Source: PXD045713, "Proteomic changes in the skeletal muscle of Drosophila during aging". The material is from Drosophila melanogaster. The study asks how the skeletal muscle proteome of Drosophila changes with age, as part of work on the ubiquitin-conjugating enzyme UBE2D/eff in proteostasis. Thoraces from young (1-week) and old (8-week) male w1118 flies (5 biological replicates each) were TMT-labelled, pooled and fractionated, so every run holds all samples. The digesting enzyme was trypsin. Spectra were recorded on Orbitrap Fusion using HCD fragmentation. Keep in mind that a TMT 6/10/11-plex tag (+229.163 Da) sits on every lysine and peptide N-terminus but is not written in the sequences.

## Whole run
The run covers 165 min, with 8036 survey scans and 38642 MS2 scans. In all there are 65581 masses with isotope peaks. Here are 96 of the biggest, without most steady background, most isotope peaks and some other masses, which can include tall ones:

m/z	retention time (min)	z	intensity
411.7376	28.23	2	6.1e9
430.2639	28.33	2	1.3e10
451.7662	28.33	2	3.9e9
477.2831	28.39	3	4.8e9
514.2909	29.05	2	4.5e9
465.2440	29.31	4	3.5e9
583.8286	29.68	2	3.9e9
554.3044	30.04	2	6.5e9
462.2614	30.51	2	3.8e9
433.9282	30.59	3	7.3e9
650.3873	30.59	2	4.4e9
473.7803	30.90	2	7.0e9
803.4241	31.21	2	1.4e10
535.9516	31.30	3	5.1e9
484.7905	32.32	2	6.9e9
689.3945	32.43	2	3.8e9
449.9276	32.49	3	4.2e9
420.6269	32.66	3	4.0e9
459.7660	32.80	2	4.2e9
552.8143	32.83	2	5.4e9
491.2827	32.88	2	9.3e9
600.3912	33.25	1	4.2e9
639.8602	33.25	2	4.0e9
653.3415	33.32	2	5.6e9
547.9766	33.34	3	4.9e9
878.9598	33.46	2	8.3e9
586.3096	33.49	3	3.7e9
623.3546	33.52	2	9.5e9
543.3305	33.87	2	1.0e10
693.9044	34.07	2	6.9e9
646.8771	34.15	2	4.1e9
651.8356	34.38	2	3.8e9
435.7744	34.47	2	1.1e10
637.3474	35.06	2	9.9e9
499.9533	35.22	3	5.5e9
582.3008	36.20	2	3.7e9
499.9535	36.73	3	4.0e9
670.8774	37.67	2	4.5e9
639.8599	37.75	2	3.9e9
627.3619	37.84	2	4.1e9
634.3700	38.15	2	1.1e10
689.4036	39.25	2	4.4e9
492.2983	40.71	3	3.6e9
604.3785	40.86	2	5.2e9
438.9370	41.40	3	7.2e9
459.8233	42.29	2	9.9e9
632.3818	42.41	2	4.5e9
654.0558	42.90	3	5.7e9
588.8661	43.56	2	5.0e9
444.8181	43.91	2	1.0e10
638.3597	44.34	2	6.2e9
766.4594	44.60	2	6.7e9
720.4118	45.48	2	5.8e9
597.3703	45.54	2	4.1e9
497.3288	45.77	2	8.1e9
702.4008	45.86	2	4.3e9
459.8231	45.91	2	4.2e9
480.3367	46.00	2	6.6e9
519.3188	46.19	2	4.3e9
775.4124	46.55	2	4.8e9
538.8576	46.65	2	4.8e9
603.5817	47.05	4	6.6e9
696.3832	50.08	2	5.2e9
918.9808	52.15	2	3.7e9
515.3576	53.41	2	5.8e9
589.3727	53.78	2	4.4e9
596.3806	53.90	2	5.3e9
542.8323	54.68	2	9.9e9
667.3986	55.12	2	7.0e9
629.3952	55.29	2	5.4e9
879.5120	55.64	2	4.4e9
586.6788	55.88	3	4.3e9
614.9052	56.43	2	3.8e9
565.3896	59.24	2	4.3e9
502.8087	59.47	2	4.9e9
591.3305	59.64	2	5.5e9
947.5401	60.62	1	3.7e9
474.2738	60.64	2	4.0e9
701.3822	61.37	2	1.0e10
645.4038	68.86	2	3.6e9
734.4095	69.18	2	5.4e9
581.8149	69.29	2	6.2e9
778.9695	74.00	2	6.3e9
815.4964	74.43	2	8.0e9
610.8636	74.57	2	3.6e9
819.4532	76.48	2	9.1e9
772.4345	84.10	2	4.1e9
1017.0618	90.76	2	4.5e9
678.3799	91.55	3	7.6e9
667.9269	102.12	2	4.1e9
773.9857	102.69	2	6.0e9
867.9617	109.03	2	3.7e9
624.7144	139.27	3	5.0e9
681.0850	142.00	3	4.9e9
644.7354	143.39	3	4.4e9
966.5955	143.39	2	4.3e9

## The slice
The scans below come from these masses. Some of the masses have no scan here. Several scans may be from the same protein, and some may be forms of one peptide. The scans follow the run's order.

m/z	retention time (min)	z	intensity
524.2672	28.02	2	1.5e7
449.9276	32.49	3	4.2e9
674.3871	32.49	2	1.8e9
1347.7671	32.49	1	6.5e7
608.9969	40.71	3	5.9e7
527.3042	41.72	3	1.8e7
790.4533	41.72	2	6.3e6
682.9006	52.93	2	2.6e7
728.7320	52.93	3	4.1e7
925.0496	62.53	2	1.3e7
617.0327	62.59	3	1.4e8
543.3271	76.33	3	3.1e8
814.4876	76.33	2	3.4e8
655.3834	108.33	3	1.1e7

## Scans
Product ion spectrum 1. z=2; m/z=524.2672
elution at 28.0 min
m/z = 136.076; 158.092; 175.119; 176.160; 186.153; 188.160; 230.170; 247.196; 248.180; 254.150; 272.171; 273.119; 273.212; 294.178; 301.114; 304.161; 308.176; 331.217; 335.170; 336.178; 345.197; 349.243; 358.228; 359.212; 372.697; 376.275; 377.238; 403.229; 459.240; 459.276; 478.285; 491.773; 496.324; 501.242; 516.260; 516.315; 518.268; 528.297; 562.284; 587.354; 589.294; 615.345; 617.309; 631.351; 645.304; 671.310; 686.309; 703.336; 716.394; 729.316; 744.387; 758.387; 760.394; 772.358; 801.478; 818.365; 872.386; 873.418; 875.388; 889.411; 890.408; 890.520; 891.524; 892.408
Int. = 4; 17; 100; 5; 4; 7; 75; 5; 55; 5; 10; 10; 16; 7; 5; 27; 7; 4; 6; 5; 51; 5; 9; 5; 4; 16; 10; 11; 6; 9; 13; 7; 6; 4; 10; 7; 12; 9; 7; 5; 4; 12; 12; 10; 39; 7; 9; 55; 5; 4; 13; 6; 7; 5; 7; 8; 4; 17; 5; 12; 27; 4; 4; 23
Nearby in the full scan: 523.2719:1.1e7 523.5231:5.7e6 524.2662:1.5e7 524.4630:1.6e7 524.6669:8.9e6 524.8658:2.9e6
Call: DNGEIDR [99%]
Fragment assignments: {"175.119": "y1+", "230.170": "tag ion", "703.336": "y6+", "345.197": "b1+", "645.304": "b4+", "158.092": "y1-NH3+", "873.418": "b6+", "617.309": "a4+", "403.229": "y3+", "516.260": "b3+", "273.119": "y2-NH3+", "686.309": "y6-NH3+", "459.240": "b2+", "758.387": "b5+", "301.114": "int. NGE", "589.294": "y5+"}

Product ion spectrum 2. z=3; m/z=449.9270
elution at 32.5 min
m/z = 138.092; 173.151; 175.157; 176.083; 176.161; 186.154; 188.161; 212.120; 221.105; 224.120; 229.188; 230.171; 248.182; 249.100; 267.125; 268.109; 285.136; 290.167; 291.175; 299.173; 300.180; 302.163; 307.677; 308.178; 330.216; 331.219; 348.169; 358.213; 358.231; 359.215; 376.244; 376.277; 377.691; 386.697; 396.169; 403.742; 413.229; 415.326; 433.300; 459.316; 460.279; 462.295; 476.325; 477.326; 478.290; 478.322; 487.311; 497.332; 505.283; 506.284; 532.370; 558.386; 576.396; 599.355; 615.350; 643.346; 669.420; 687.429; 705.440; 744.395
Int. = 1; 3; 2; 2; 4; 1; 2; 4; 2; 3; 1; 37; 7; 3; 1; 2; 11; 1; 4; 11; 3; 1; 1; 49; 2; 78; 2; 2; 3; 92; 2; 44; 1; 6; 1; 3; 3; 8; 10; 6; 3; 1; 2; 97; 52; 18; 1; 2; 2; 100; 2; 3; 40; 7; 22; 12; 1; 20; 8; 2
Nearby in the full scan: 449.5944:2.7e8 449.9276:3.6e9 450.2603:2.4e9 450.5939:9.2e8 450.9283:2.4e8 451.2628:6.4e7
Call: EFHEVTK [99%]
Fragment assignments: {"506.284": "b2+", "477.326": "y2+", "359.215": "b1+", "331.219": "a1+", "478.290": "a2+", "376.277": "y1+", "576.396": "y3+", "230.171": "tag ion", "615.350": "a3+", "687.429": "y4-H2O+", "643.346": "b3+", "285.136": "int. FH", "705.440": "y4+", "386.697": "b4++", "459.316": "y2-H2O+", "558.386": "y3-H2O+", "377.691": "b4-H2O++"}

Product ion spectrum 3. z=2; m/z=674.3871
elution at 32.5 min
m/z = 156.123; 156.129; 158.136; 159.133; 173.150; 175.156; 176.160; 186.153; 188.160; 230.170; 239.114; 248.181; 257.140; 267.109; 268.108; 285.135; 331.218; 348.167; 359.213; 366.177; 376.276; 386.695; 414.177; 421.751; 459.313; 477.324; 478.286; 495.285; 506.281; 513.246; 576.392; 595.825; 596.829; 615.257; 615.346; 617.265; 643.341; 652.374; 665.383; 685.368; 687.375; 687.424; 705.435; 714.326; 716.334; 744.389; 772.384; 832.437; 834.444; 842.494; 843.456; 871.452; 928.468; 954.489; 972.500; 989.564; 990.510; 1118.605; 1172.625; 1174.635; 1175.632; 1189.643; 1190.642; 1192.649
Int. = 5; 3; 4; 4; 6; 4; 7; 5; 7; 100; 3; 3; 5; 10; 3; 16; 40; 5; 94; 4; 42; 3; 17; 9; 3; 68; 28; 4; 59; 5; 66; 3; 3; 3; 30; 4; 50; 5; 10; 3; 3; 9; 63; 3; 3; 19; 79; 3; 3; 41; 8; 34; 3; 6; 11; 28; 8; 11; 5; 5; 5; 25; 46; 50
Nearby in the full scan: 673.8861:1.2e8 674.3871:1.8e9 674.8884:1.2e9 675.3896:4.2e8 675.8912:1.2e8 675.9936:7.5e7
Same neutral mass as scan 2, in a different charge state and at about the same time. Recurring here: that scan's b1+, b2+, b3+, b4++, y1+, y2+, y3+ and y4+.
Call: EFHEVTK [99%]
Fragment assignments: {"230.170": "tag ion", "359.213": "b1+", "772.384": "b4+", "477.324": "y2+", "576.392": "y3+", "705.435": "y4+", "506.281": "b2+", "643.341": "b3+", "376.276": "y1+", "842.494": "y5+", "331.218": "a1+", "871.452": "b5+", "615.346": "a3+", "989.564": "y6+", "478.286": "a2+", "744.389": "a4+", "414.177": "int. FHE", "285.135": "int. FH", "972.500": "b6+", "665.383": "parent-H2O++", "267.109": "int. HE", "687.424": "y4-H2O+", "421.751": "y5++", "843.456": "a5+", "954.489": "b6-H2O+", "348.167": "int. HEV-H2O", "257.140": "int. FH-CO", "513.246": "int. FHEV", "366.177": "int. HEV", "495.285": "y6++", "459.313": "y2-H2O+", "239.114": "int. HE-CO", "386.695": "b4++"}

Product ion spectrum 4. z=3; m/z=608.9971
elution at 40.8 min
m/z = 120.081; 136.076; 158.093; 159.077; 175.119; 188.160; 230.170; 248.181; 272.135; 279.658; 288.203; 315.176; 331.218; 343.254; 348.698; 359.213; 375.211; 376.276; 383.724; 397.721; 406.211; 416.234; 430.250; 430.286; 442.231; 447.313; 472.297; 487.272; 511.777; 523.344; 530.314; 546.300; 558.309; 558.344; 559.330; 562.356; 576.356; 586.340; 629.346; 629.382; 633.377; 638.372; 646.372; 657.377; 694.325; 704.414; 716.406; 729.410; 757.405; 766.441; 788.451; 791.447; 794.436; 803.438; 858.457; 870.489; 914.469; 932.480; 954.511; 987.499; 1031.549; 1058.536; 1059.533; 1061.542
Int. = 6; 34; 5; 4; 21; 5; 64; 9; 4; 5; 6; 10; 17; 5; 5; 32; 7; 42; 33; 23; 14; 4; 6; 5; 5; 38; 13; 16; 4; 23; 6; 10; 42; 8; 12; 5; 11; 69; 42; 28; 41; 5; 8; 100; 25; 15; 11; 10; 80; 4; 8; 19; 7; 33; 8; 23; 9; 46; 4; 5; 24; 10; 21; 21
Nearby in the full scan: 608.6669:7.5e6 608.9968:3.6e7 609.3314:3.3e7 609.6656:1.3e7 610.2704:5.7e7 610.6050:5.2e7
Call: ELNAHVESGLGSNLR [99%]
Fragment assignments: {"657.377": "b4+", "586.340": "b3+", "230.170": "tag ion", "932.480": "y9+", "803.438": "y8+", "359.213": "b1+", "629.382": "a4+", "1031.549": "y10+", "397.721": "b5++", "175.119": "y1+", "331.218": "a1+", "472.297": "b2+", "716.406": "y7+", "546.300": "y5+", "914.469": "y9-H2O+", "558.344": "a3+", "794.436": "b5+", "288.203": "y2+", "158.093": "y1-NH3+", "766.441": "a5+", "511.777": "b7++"}

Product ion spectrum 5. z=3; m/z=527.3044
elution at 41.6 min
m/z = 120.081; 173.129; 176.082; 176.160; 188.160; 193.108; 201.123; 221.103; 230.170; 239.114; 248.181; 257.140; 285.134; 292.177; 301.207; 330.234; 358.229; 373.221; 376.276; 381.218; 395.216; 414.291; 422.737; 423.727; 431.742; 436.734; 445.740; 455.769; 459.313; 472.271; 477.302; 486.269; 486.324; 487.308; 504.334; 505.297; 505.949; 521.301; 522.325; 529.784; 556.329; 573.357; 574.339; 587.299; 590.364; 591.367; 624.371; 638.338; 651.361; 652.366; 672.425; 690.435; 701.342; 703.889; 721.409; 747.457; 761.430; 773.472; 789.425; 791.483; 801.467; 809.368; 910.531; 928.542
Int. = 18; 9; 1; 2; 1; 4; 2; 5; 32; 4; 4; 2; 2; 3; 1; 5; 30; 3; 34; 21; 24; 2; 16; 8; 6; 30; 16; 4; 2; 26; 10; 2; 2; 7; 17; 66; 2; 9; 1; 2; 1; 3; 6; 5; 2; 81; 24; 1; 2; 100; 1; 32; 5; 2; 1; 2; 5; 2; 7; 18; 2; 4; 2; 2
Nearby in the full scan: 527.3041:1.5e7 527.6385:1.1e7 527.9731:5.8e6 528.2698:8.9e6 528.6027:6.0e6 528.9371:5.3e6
Call: QFFHTVSQK [99%]
Fragment assignments: {"652.366": "b3+", "591.367": "y3+", "505.297": "b2+", "376.276": "y1+", "230.170": "tag ion", "690.435": "y4+", "358.229": "b1+", "436.734": "b5-H2O++", "395.216": "b4++", "624.371": "a3+", "791.483": "y5+", "120.081": "immonium F", "504.334": "y2+", "445.740": "b5++", "477.302": "a2+", "173.129": "int. TV-CO", "521.301": "parent-H2O+++", "789.425": "b4+", "487.308": "y2-NH3+", "574.339": "y3-NH3+", "330.234": "a1+", "761.430": "a4+", "221.103": "int. HT-H2O", "239.114": "int. HT", "455.769": "y6-H2O++", "573.357": "y3-H2O+", "773.472": "y5-H2O+", "529.784": "b7-H2O++", "285.134": "int. FH", "486.269": "b6-H2O++", "201.123": "int. TV", "486.324": "y2-H2O+", "928.542": "y6+", "910.531": "y6-H2O+", "257.140": "int. FH-CO", "672.425": "y4-H2O+"}

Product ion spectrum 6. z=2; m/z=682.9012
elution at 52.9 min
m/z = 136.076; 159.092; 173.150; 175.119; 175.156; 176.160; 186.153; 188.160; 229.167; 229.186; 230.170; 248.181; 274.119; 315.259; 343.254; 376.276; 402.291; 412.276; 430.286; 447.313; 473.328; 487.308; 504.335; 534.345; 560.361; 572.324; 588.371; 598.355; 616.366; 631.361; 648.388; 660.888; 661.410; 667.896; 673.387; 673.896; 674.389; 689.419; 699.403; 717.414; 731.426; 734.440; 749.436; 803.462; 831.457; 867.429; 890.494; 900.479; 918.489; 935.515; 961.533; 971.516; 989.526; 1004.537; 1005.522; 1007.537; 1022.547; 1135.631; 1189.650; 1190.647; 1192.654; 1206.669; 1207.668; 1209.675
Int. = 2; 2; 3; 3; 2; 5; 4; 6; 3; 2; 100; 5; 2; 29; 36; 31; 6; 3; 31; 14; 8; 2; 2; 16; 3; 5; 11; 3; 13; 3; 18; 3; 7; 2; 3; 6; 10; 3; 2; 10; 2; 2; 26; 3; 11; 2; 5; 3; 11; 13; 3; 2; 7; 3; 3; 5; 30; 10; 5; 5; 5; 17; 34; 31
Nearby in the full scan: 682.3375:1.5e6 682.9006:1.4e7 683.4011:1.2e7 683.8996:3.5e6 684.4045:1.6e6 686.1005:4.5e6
Call: LSWTNSAK [99%]
Fragment assignments: {"230.170": "tag ion", "343.254": "b1+", "376.276": "y1+", "430.286": "b2+", "1022.547": "y7+", "315.259": "a1+", "749.436": "y5+", "648.388": "y4+", "534.345": "y3+", "447.313": "y2+", "935.515": "y6+", "616.366": "b3+", "831.457": "b5+", "918.489": "b6+", "588.371": "a3+", "717.414": "b4+", "674.389": "parent-NH3++", "989.526": "b7+", "402.291": "a2+", "673.896": "parent-H2O++", "890.494": "a6+", "412.276": "b2-H2O+", "598.355": "b3-H2O+", "689.419": "a4+", "631.361": "y4-NH3+", "961.533": "a7+", "1005.522": "y7-NH3+", "1004.537": "y7-H2O+", "803.462": "a5+", "900.479": "b6-H2O+", "159.092": "immonium W", "274.119": "int. SW", "731.426": "y5-H2O+", "971.516": "b7-H2O+", "699.403": "b4-H2O+"}

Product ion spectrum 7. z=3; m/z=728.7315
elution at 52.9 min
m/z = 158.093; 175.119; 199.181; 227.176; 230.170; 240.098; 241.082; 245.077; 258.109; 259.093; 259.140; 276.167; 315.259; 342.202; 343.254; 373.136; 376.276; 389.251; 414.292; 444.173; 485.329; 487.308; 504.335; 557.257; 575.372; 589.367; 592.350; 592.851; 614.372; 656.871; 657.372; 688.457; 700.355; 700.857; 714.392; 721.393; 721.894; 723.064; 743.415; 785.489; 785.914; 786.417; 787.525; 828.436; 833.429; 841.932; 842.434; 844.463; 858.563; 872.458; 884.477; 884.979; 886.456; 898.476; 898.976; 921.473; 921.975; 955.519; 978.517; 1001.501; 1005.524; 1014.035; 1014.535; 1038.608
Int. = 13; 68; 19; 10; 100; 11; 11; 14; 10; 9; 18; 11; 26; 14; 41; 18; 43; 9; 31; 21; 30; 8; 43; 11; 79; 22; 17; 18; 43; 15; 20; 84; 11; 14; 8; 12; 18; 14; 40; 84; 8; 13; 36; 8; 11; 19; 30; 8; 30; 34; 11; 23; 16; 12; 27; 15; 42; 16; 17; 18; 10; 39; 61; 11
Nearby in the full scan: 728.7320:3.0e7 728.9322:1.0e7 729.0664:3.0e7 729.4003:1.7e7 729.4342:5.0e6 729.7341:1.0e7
Call: LAAEEEEQNRPVSLLTR [99%]
Fragment assignments: {"230.170": "tag ion", "785.489": "y7+", "175.119": "y1+", "614.372": "b4+", "343.254": "b1+", "743.415": "b5+", "872.458": "b6+", "414.292": "b2+", "842.434": "b13++ 13C", "485.329": "b3+", "315.259": "a1+", "589.367": "y5+", "657.372": "y11++ 13C", "199.181": "int. LL-CO", "841.932": "b13++", "1001.501": "b7+", "592.851": "y10++ 13C", "259.140": "y2-NH3+", "721.894": "y12++ 13C", "592.350": "y10++", "921.473": "y16++", "656.871": "y11++", "700.857": "b10++ 13C", "723.064": "parent-NH3+++", "158.093": "y1-NH3+", "786.417": "y13++ 13C", "721.393": "y12++", "898.476": "b14++", "1038.608": "y9-NH3+", "276.167": "y2+", "240.098": "int. EQ-H2O", "700.355": "b10++", "241.082": "int. EE-H2O", "227.176": "int. LL", "258.109": "int. EQ", "259.093": "int. EE", "389.251": "y3+", "785.914": "y13++", "844.463": "a6+"}

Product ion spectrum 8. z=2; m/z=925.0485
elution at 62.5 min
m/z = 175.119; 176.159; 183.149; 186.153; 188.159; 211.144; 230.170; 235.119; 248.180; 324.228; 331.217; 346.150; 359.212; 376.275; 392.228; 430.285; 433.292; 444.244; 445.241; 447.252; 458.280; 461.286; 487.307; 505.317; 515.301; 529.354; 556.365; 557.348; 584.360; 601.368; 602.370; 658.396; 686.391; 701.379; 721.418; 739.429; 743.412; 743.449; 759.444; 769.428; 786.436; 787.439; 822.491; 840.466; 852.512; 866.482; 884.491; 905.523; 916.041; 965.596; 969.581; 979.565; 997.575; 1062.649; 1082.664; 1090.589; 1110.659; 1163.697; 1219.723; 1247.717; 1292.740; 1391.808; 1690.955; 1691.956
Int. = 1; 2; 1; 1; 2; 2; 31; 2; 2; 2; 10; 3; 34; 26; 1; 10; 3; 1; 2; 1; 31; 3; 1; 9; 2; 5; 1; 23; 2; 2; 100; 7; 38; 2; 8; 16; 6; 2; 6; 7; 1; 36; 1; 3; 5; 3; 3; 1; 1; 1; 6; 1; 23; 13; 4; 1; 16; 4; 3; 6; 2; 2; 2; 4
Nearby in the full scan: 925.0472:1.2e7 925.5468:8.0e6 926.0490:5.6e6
Call: EVVETPLLHPEK [99%]
Fragment assignments: {"602.370": "y3+", "686.391": "b4+", "787.439": "b5+", "359.212": "b1+", "230.170": "tag ion", "458.280": "b2+", "376.275": "y1+", "997.575": "b7+", "557.348": "b3+", "739.429": "y4+", "1110.659": "b8+", "1062.649": "y7+", "430.285": "a2+", "331.217": "a1+", "505.317": "y2+", "721.418": "y4-H2O+", "769.428": "b5-H2O+", "658.396": "a4+", "1247.717": "b9+", "759.444": "a5+", "969.581": "a7+", "529.354": "a3+", "852.512": "y5+", "1082.664": "a8+", "1163.697": "y8+", "884.491": "b6+", "461.286": "int. PLLH", "866.482": "b6-H2O+", "1219.723": "a9+", "211.144": "int. PL", "1391.808": "y10+", "235.119": "int. HP", "584.360": "y3-H2O+", "324.228": "int. PLL", "1292.740": "y9+", "916.041": "parent-H2O++", "965.596": "y6+", "979.565": "b7-H2O+", "487.307": "y2-H2O+", "183.149": "int. PL-CO"}

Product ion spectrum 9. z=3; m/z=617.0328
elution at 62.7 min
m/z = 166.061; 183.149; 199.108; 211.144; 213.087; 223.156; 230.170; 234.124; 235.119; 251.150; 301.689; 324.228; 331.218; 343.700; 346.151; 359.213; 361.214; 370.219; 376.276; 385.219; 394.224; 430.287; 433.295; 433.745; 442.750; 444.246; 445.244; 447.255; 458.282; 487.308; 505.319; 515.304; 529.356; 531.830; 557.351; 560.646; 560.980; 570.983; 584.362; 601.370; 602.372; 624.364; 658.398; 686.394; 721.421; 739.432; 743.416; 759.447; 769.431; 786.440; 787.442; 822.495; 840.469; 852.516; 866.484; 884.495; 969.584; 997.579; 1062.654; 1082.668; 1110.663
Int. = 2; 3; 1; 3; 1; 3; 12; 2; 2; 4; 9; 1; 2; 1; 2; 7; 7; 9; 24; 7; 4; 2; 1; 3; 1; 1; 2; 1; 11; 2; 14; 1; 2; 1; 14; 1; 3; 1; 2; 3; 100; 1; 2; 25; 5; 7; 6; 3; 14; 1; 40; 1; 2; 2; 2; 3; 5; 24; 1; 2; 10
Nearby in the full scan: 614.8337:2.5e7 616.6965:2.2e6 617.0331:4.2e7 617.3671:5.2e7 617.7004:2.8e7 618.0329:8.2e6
Same neutral mass as scan 8, at another charge and at about the same time. Recurring here: that scan's b7+, b8+, y1+, y2+, y3+, y4+, y5+ and y7+.
Call: EVVETPLLHPEK [99%]
Fragment assignments: {"602.372": "y3+", "787.442": "b5+", "686.394": "b4+", "376.276": "y1+", "997.579": "b7+", "505.319": "y2+", "557.351": "b3+", "769.431": "b5-H2O+", "230.170": "tag ion", "458.282": "b2+", "1110.663": "b8+", "370.219": "y4++", "301.689": "y3++", "359.213": "b1+", "739.432": "y4+", "361.214": "y4-H2O++", "969.584": "a7+", "721.421": "y4-H2O+", "251.150": "int. LH", "759.447": "a5+", "211.144": "int. PL", "884.495": "b6+", "183.149": "int. PL-CO", "223.156": "int. LH-CO", "1082.668": "a8+", "430.287": "a2+", "235.119": "int. HP", "658.398": "a4+", "331.218": "a1+", "852.516": "y5+", "866.484": "b6-H2O+", "584.362": "y3-H2O+", "529.356": "a3+", "487.308": "y2-H2O+", "531.830": "y7++", "1062.654": "y7+", "199.108": "int. TP", "624.364": "b9++", "324.228": "int. PLL"}

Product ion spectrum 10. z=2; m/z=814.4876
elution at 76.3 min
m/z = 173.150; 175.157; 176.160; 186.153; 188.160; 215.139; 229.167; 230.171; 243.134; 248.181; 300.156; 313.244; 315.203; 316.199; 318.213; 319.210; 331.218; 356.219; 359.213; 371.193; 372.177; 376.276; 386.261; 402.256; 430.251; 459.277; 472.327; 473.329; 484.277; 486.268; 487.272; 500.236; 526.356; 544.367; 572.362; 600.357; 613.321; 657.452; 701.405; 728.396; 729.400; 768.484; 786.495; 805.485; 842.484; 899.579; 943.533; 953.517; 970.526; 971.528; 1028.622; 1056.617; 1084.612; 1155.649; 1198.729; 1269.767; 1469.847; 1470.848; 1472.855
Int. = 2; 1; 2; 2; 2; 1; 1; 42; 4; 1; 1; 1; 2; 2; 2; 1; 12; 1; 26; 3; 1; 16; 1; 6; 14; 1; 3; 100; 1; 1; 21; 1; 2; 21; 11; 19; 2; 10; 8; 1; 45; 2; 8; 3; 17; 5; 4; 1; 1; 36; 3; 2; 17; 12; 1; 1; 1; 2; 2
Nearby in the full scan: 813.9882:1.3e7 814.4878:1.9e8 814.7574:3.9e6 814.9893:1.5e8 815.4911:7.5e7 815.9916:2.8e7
Call: EAGLEIELAPK [99%]
Fragment assignments: {"473.329": "y2+", "729.400": "b5+", "230.171": "tag ion", "971.528": "b7+", "359.213": "b1+", "487.272": "b3+", "544.367": "y3+", "600.357": "b4+", "1084.612": "b8+", "842.484": "b6+", "376.276": "y1+", "430.251": "b2+", "331.218": "a1+", "1155.649": "b9+", "572.362": "a4+", "657.452": "y4+", "786.495": "y5+", "701.405": "a5+", "402.256": "a2+", "899.579": "y6+", "943.533": "a7+", "243.134": "int. LE", "805.485": "parent-H2O++", "371.193": "int. AGLE", "1028.622": "y7+", "1056.617": "a8+", "768.484": "y5-H2O+", "526.356": "y3-H2O+", "1269.767": "y10+", "300.156": "int. GLE", "953.517": "b7-H2O+", "372.177": "int. EIE", "459.277": "a3+", "215.139": "int. LE-CO", "1198.729": "y9+", "356.219": "int. LEI"}

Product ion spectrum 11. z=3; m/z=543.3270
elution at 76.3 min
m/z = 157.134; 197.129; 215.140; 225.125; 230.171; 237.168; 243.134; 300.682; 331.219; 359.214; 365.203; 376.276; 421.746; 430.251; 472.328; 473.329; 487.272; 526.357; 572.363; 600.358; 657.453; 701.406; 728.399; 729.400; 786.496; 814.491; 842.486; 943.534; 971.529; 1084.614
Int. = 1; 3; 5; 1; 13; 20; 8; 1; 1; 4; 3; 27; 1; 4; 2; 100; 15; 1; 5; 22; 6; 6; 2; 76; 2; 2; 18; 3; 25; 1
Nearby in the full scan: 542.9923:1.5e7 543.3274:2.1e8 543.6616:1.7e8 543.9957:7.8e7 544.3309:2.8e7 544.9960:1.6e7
The same neutral mass as scan 10, at another charge and at about the same time. Shared peaks include scan 10's b5+, b6+, b7+, b8+, y1+, y2+, y4+ and y5+.
Call: EAGLEIELAPK [99%]
Fragment assignments: {"473.329": "y2+", "729.400": "b5+", "376.276": "y1+", "971.529": "b7+", "600.358": "b4+", "237.168": "y2++", "842.486": "b6+", "487.272": "b3+", "230.171": "tag ion", "243.134": "int. LE", "701.406": "a5+", "657.453": "y4+", "572.363": "a4+", "215.140": "int. LE-CO", "359.214": "b1+", "430.251": "b2+", "943.534": "a7+", "786.496": "y5+", "814.491": "parent++", "225.125": "int. LE-H2O", "526.357": "y3-H2O+", "1084.614": "b8+", "331.219": "a1+"}

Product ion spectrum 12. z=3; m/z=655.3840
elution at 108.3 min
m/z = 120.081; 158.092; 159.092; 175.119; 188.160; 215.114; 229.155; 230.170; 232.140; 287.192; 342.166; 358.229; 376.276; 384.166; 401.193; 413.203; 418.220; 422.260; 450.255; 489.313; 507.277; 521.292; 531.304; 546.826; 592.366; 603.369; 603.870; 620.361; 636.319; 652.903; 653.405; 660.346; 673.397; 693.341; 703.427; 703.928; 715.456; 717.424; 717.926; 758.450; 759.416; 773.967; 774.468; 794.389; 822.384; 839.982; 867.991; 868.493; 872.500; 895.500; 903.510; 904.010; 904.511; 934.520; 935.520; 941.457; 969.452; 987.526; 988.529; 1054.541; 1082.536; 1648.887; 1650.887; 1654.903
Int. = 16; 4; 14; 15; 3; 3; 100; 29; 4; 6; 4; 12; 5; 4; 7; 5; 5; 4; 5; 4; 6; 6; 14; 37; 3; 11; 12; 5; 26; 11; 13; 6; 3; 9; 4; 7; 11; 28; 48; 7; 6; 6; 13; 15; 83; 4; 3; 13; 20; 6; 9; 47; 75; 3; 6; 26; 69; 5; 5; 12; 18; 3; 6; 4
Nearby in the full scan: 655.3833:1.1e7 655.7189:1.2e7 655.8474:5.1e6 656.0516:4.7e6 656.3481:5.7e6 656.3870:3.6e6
Call: GYGIKDIVEIWGR [99%]
Fragment assignments: {"717.926": "b9++ 13C", "546.826": "b6++", "230.170": "tag ion", "717.424": "b9++", "872.500": "y7+", "175.119": "y1+", "159.092": "immonium W", "531.304": "y4+", "653.405": "b8++ 13C", "603.870": "b7++ 13C", "603.369": "b7++", "652.903": "b8++", "401.193": "y3-NH3+", "773.967": "b10++", "507.277": "b3+", "759.416": "y6+", "287.192": "b1+", "660.346": "y5+", "418.220": "y3+", "988.529": "y8+ 13C", "987.526": "y8+", "620.361": "b4+", "450.255": "b2+", "158.092": "y1-NH3+", "232.140": "y2+", "422.260": "a2+", "489.313": "b5++", "215.114": "y2-NH3+", "592.366": "a4+"}

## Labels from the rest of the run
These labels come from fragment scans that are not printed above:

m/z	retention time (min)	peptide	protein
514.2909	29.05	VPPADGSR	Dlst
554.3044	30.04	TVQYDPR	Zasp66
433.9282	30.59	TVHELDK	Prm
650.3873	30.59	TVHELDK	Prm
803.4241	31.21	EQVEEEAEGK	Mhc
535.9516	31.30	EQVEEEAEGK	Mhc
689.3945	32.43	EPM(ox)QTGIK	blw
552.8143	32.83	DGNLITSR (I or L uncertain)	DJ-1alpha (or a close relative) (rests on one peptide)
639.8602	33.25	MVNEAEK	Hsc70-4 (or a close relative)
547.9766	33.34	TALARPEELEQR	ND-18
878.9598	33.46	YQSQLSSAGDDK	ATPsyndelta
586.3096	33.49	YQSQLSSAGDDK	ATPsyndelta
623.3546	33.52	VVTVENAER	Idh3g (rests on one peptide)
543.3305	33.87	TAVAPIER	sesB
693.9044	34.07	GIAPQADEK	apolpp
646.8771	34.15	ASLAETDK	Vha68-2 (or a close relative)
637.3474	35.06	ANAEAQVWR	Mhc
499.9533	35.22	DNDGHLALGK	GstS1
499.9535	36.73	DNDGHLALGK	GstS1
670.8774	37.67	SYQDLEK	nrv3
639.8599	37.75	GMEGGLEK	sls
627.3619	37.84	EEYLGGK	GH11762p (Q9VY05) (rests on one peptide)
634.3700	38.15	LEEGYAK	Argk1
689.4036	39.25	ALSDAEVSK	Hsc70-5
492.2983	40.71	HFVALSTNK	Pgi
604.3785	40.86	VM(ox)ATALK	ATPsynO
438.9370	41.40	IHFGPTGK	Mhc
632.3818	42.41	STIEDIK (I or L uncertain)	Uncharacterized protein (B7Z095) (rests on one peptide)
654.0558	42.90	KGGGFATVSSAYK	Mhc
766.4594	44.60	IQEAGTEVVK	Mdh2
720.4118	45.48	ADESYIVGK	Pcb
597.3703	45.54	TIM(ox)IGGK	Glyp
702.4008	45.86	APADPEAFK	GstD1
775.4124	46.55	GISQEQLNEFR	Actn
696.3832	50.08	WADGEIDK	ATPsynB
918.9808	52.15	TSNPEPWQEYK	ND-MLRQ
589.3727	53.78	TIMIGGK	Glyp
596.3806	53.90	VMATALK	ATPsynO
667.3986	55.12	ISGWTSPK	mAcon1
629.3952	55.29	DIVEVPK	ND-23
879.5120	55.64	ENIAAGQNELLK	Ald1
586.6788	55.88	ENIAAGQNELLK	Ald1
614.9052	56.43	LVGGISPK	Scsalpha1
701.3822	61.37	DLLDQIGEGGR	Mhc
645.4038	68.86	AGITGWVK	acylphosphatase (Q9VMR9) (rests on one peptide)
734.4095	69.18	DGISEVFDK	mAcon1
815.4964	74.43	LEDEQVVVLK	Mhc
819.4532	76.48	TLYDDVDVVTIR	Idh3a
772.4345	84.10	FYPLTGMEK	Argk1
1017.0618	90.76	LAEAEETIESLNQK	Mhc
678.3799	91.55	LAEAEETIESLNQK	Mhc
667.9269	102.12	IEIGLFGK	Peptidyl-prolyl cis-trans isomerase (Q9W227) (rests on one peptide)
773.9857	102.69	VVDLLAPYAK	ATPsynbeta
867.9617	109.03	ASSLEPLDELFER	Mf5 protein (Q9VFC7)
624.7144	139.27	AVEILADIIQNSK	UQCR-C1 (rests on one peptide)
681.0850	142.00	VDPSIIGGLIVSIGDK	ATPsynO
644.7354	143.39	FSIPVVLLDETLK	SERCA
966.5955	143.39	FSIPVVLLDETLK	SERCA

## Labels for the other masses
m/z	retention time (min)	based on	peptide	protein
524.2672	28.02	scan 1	DNGEIDR	FI19804p1 (I0E2K0)
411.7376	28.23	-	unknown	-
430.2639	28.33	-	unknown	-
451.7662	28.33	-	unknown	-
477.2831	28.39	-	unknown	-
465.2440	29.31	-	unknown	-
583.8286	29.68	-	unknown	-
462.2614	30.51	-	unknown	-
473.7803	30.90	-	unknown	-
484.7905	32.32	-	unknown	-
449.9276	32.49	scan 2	EFHEVTK	Ugp
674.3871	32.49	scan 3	EFHEVTK	Ugp
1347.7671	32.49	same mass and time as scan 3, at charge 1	EFHEVTK	Ugp
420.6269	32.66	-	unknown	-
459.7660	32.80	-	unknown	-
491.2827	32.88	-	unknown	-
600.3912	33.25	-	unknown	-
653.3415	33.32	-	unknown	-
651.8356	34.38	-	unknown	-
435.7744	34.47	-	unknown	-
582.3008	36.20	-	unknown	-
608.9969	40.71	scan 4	ELNAHVESGLGSNLR	Marf
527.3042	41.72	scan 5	QFFHTVSQK	Marf
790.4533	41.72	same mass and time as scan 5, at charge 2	QFFHTVSQK	Marf
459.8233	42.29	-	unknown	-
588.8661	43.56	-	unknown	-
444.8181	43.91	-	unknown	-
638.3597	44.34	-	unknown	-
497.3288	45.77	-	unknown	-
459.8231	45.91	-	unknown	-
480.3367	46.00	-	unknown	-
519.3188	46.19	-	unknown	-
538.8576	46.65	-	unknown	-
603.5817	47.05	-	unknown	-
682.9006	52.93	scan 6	LSWTNSAK	Marf
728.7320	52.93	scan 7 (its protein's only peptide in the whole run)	LAAEEEEQNRPVSLLTR	Nrt (rests on one peptide)
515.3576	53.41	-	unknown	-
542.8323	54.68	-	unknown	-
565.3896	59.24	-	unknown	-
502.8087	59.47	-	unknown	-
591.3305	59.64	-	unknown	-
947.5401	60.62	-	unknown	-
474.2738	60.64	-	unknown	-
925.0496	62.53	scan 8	EVVETPLLHPEK	Rpt1
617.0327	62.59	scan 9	EVVETPLLHPEK	Rpt1
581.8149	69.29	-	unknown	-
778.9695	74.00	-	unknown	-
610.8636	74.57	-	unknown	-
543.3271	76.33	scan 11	EAGLEIELAPK	FI19804p1 (I0E2K0)
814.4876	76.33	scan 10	EAGLEIELAPK	FI19804p1 (I0E2K0)
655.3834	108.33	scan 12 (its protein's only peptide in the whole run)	GYGIKDIVEIWGR	GEO11136p1 (Q2PE22) (rests on one peptide)

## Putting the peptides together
- Scans 1, 10 and 11: 2 peptides of FI19804p1 (CG10550-RB, I0E2K0). These scans cover residues 143-153 and 301-307 of its 447 residues.
- Scans 4, 5 and 6: 3 peptides of Transmembrane GTPase Marf (Marf, Q7YU24). These scans cover residues 279-287, 505-519 and 704-711 of its 810 residues.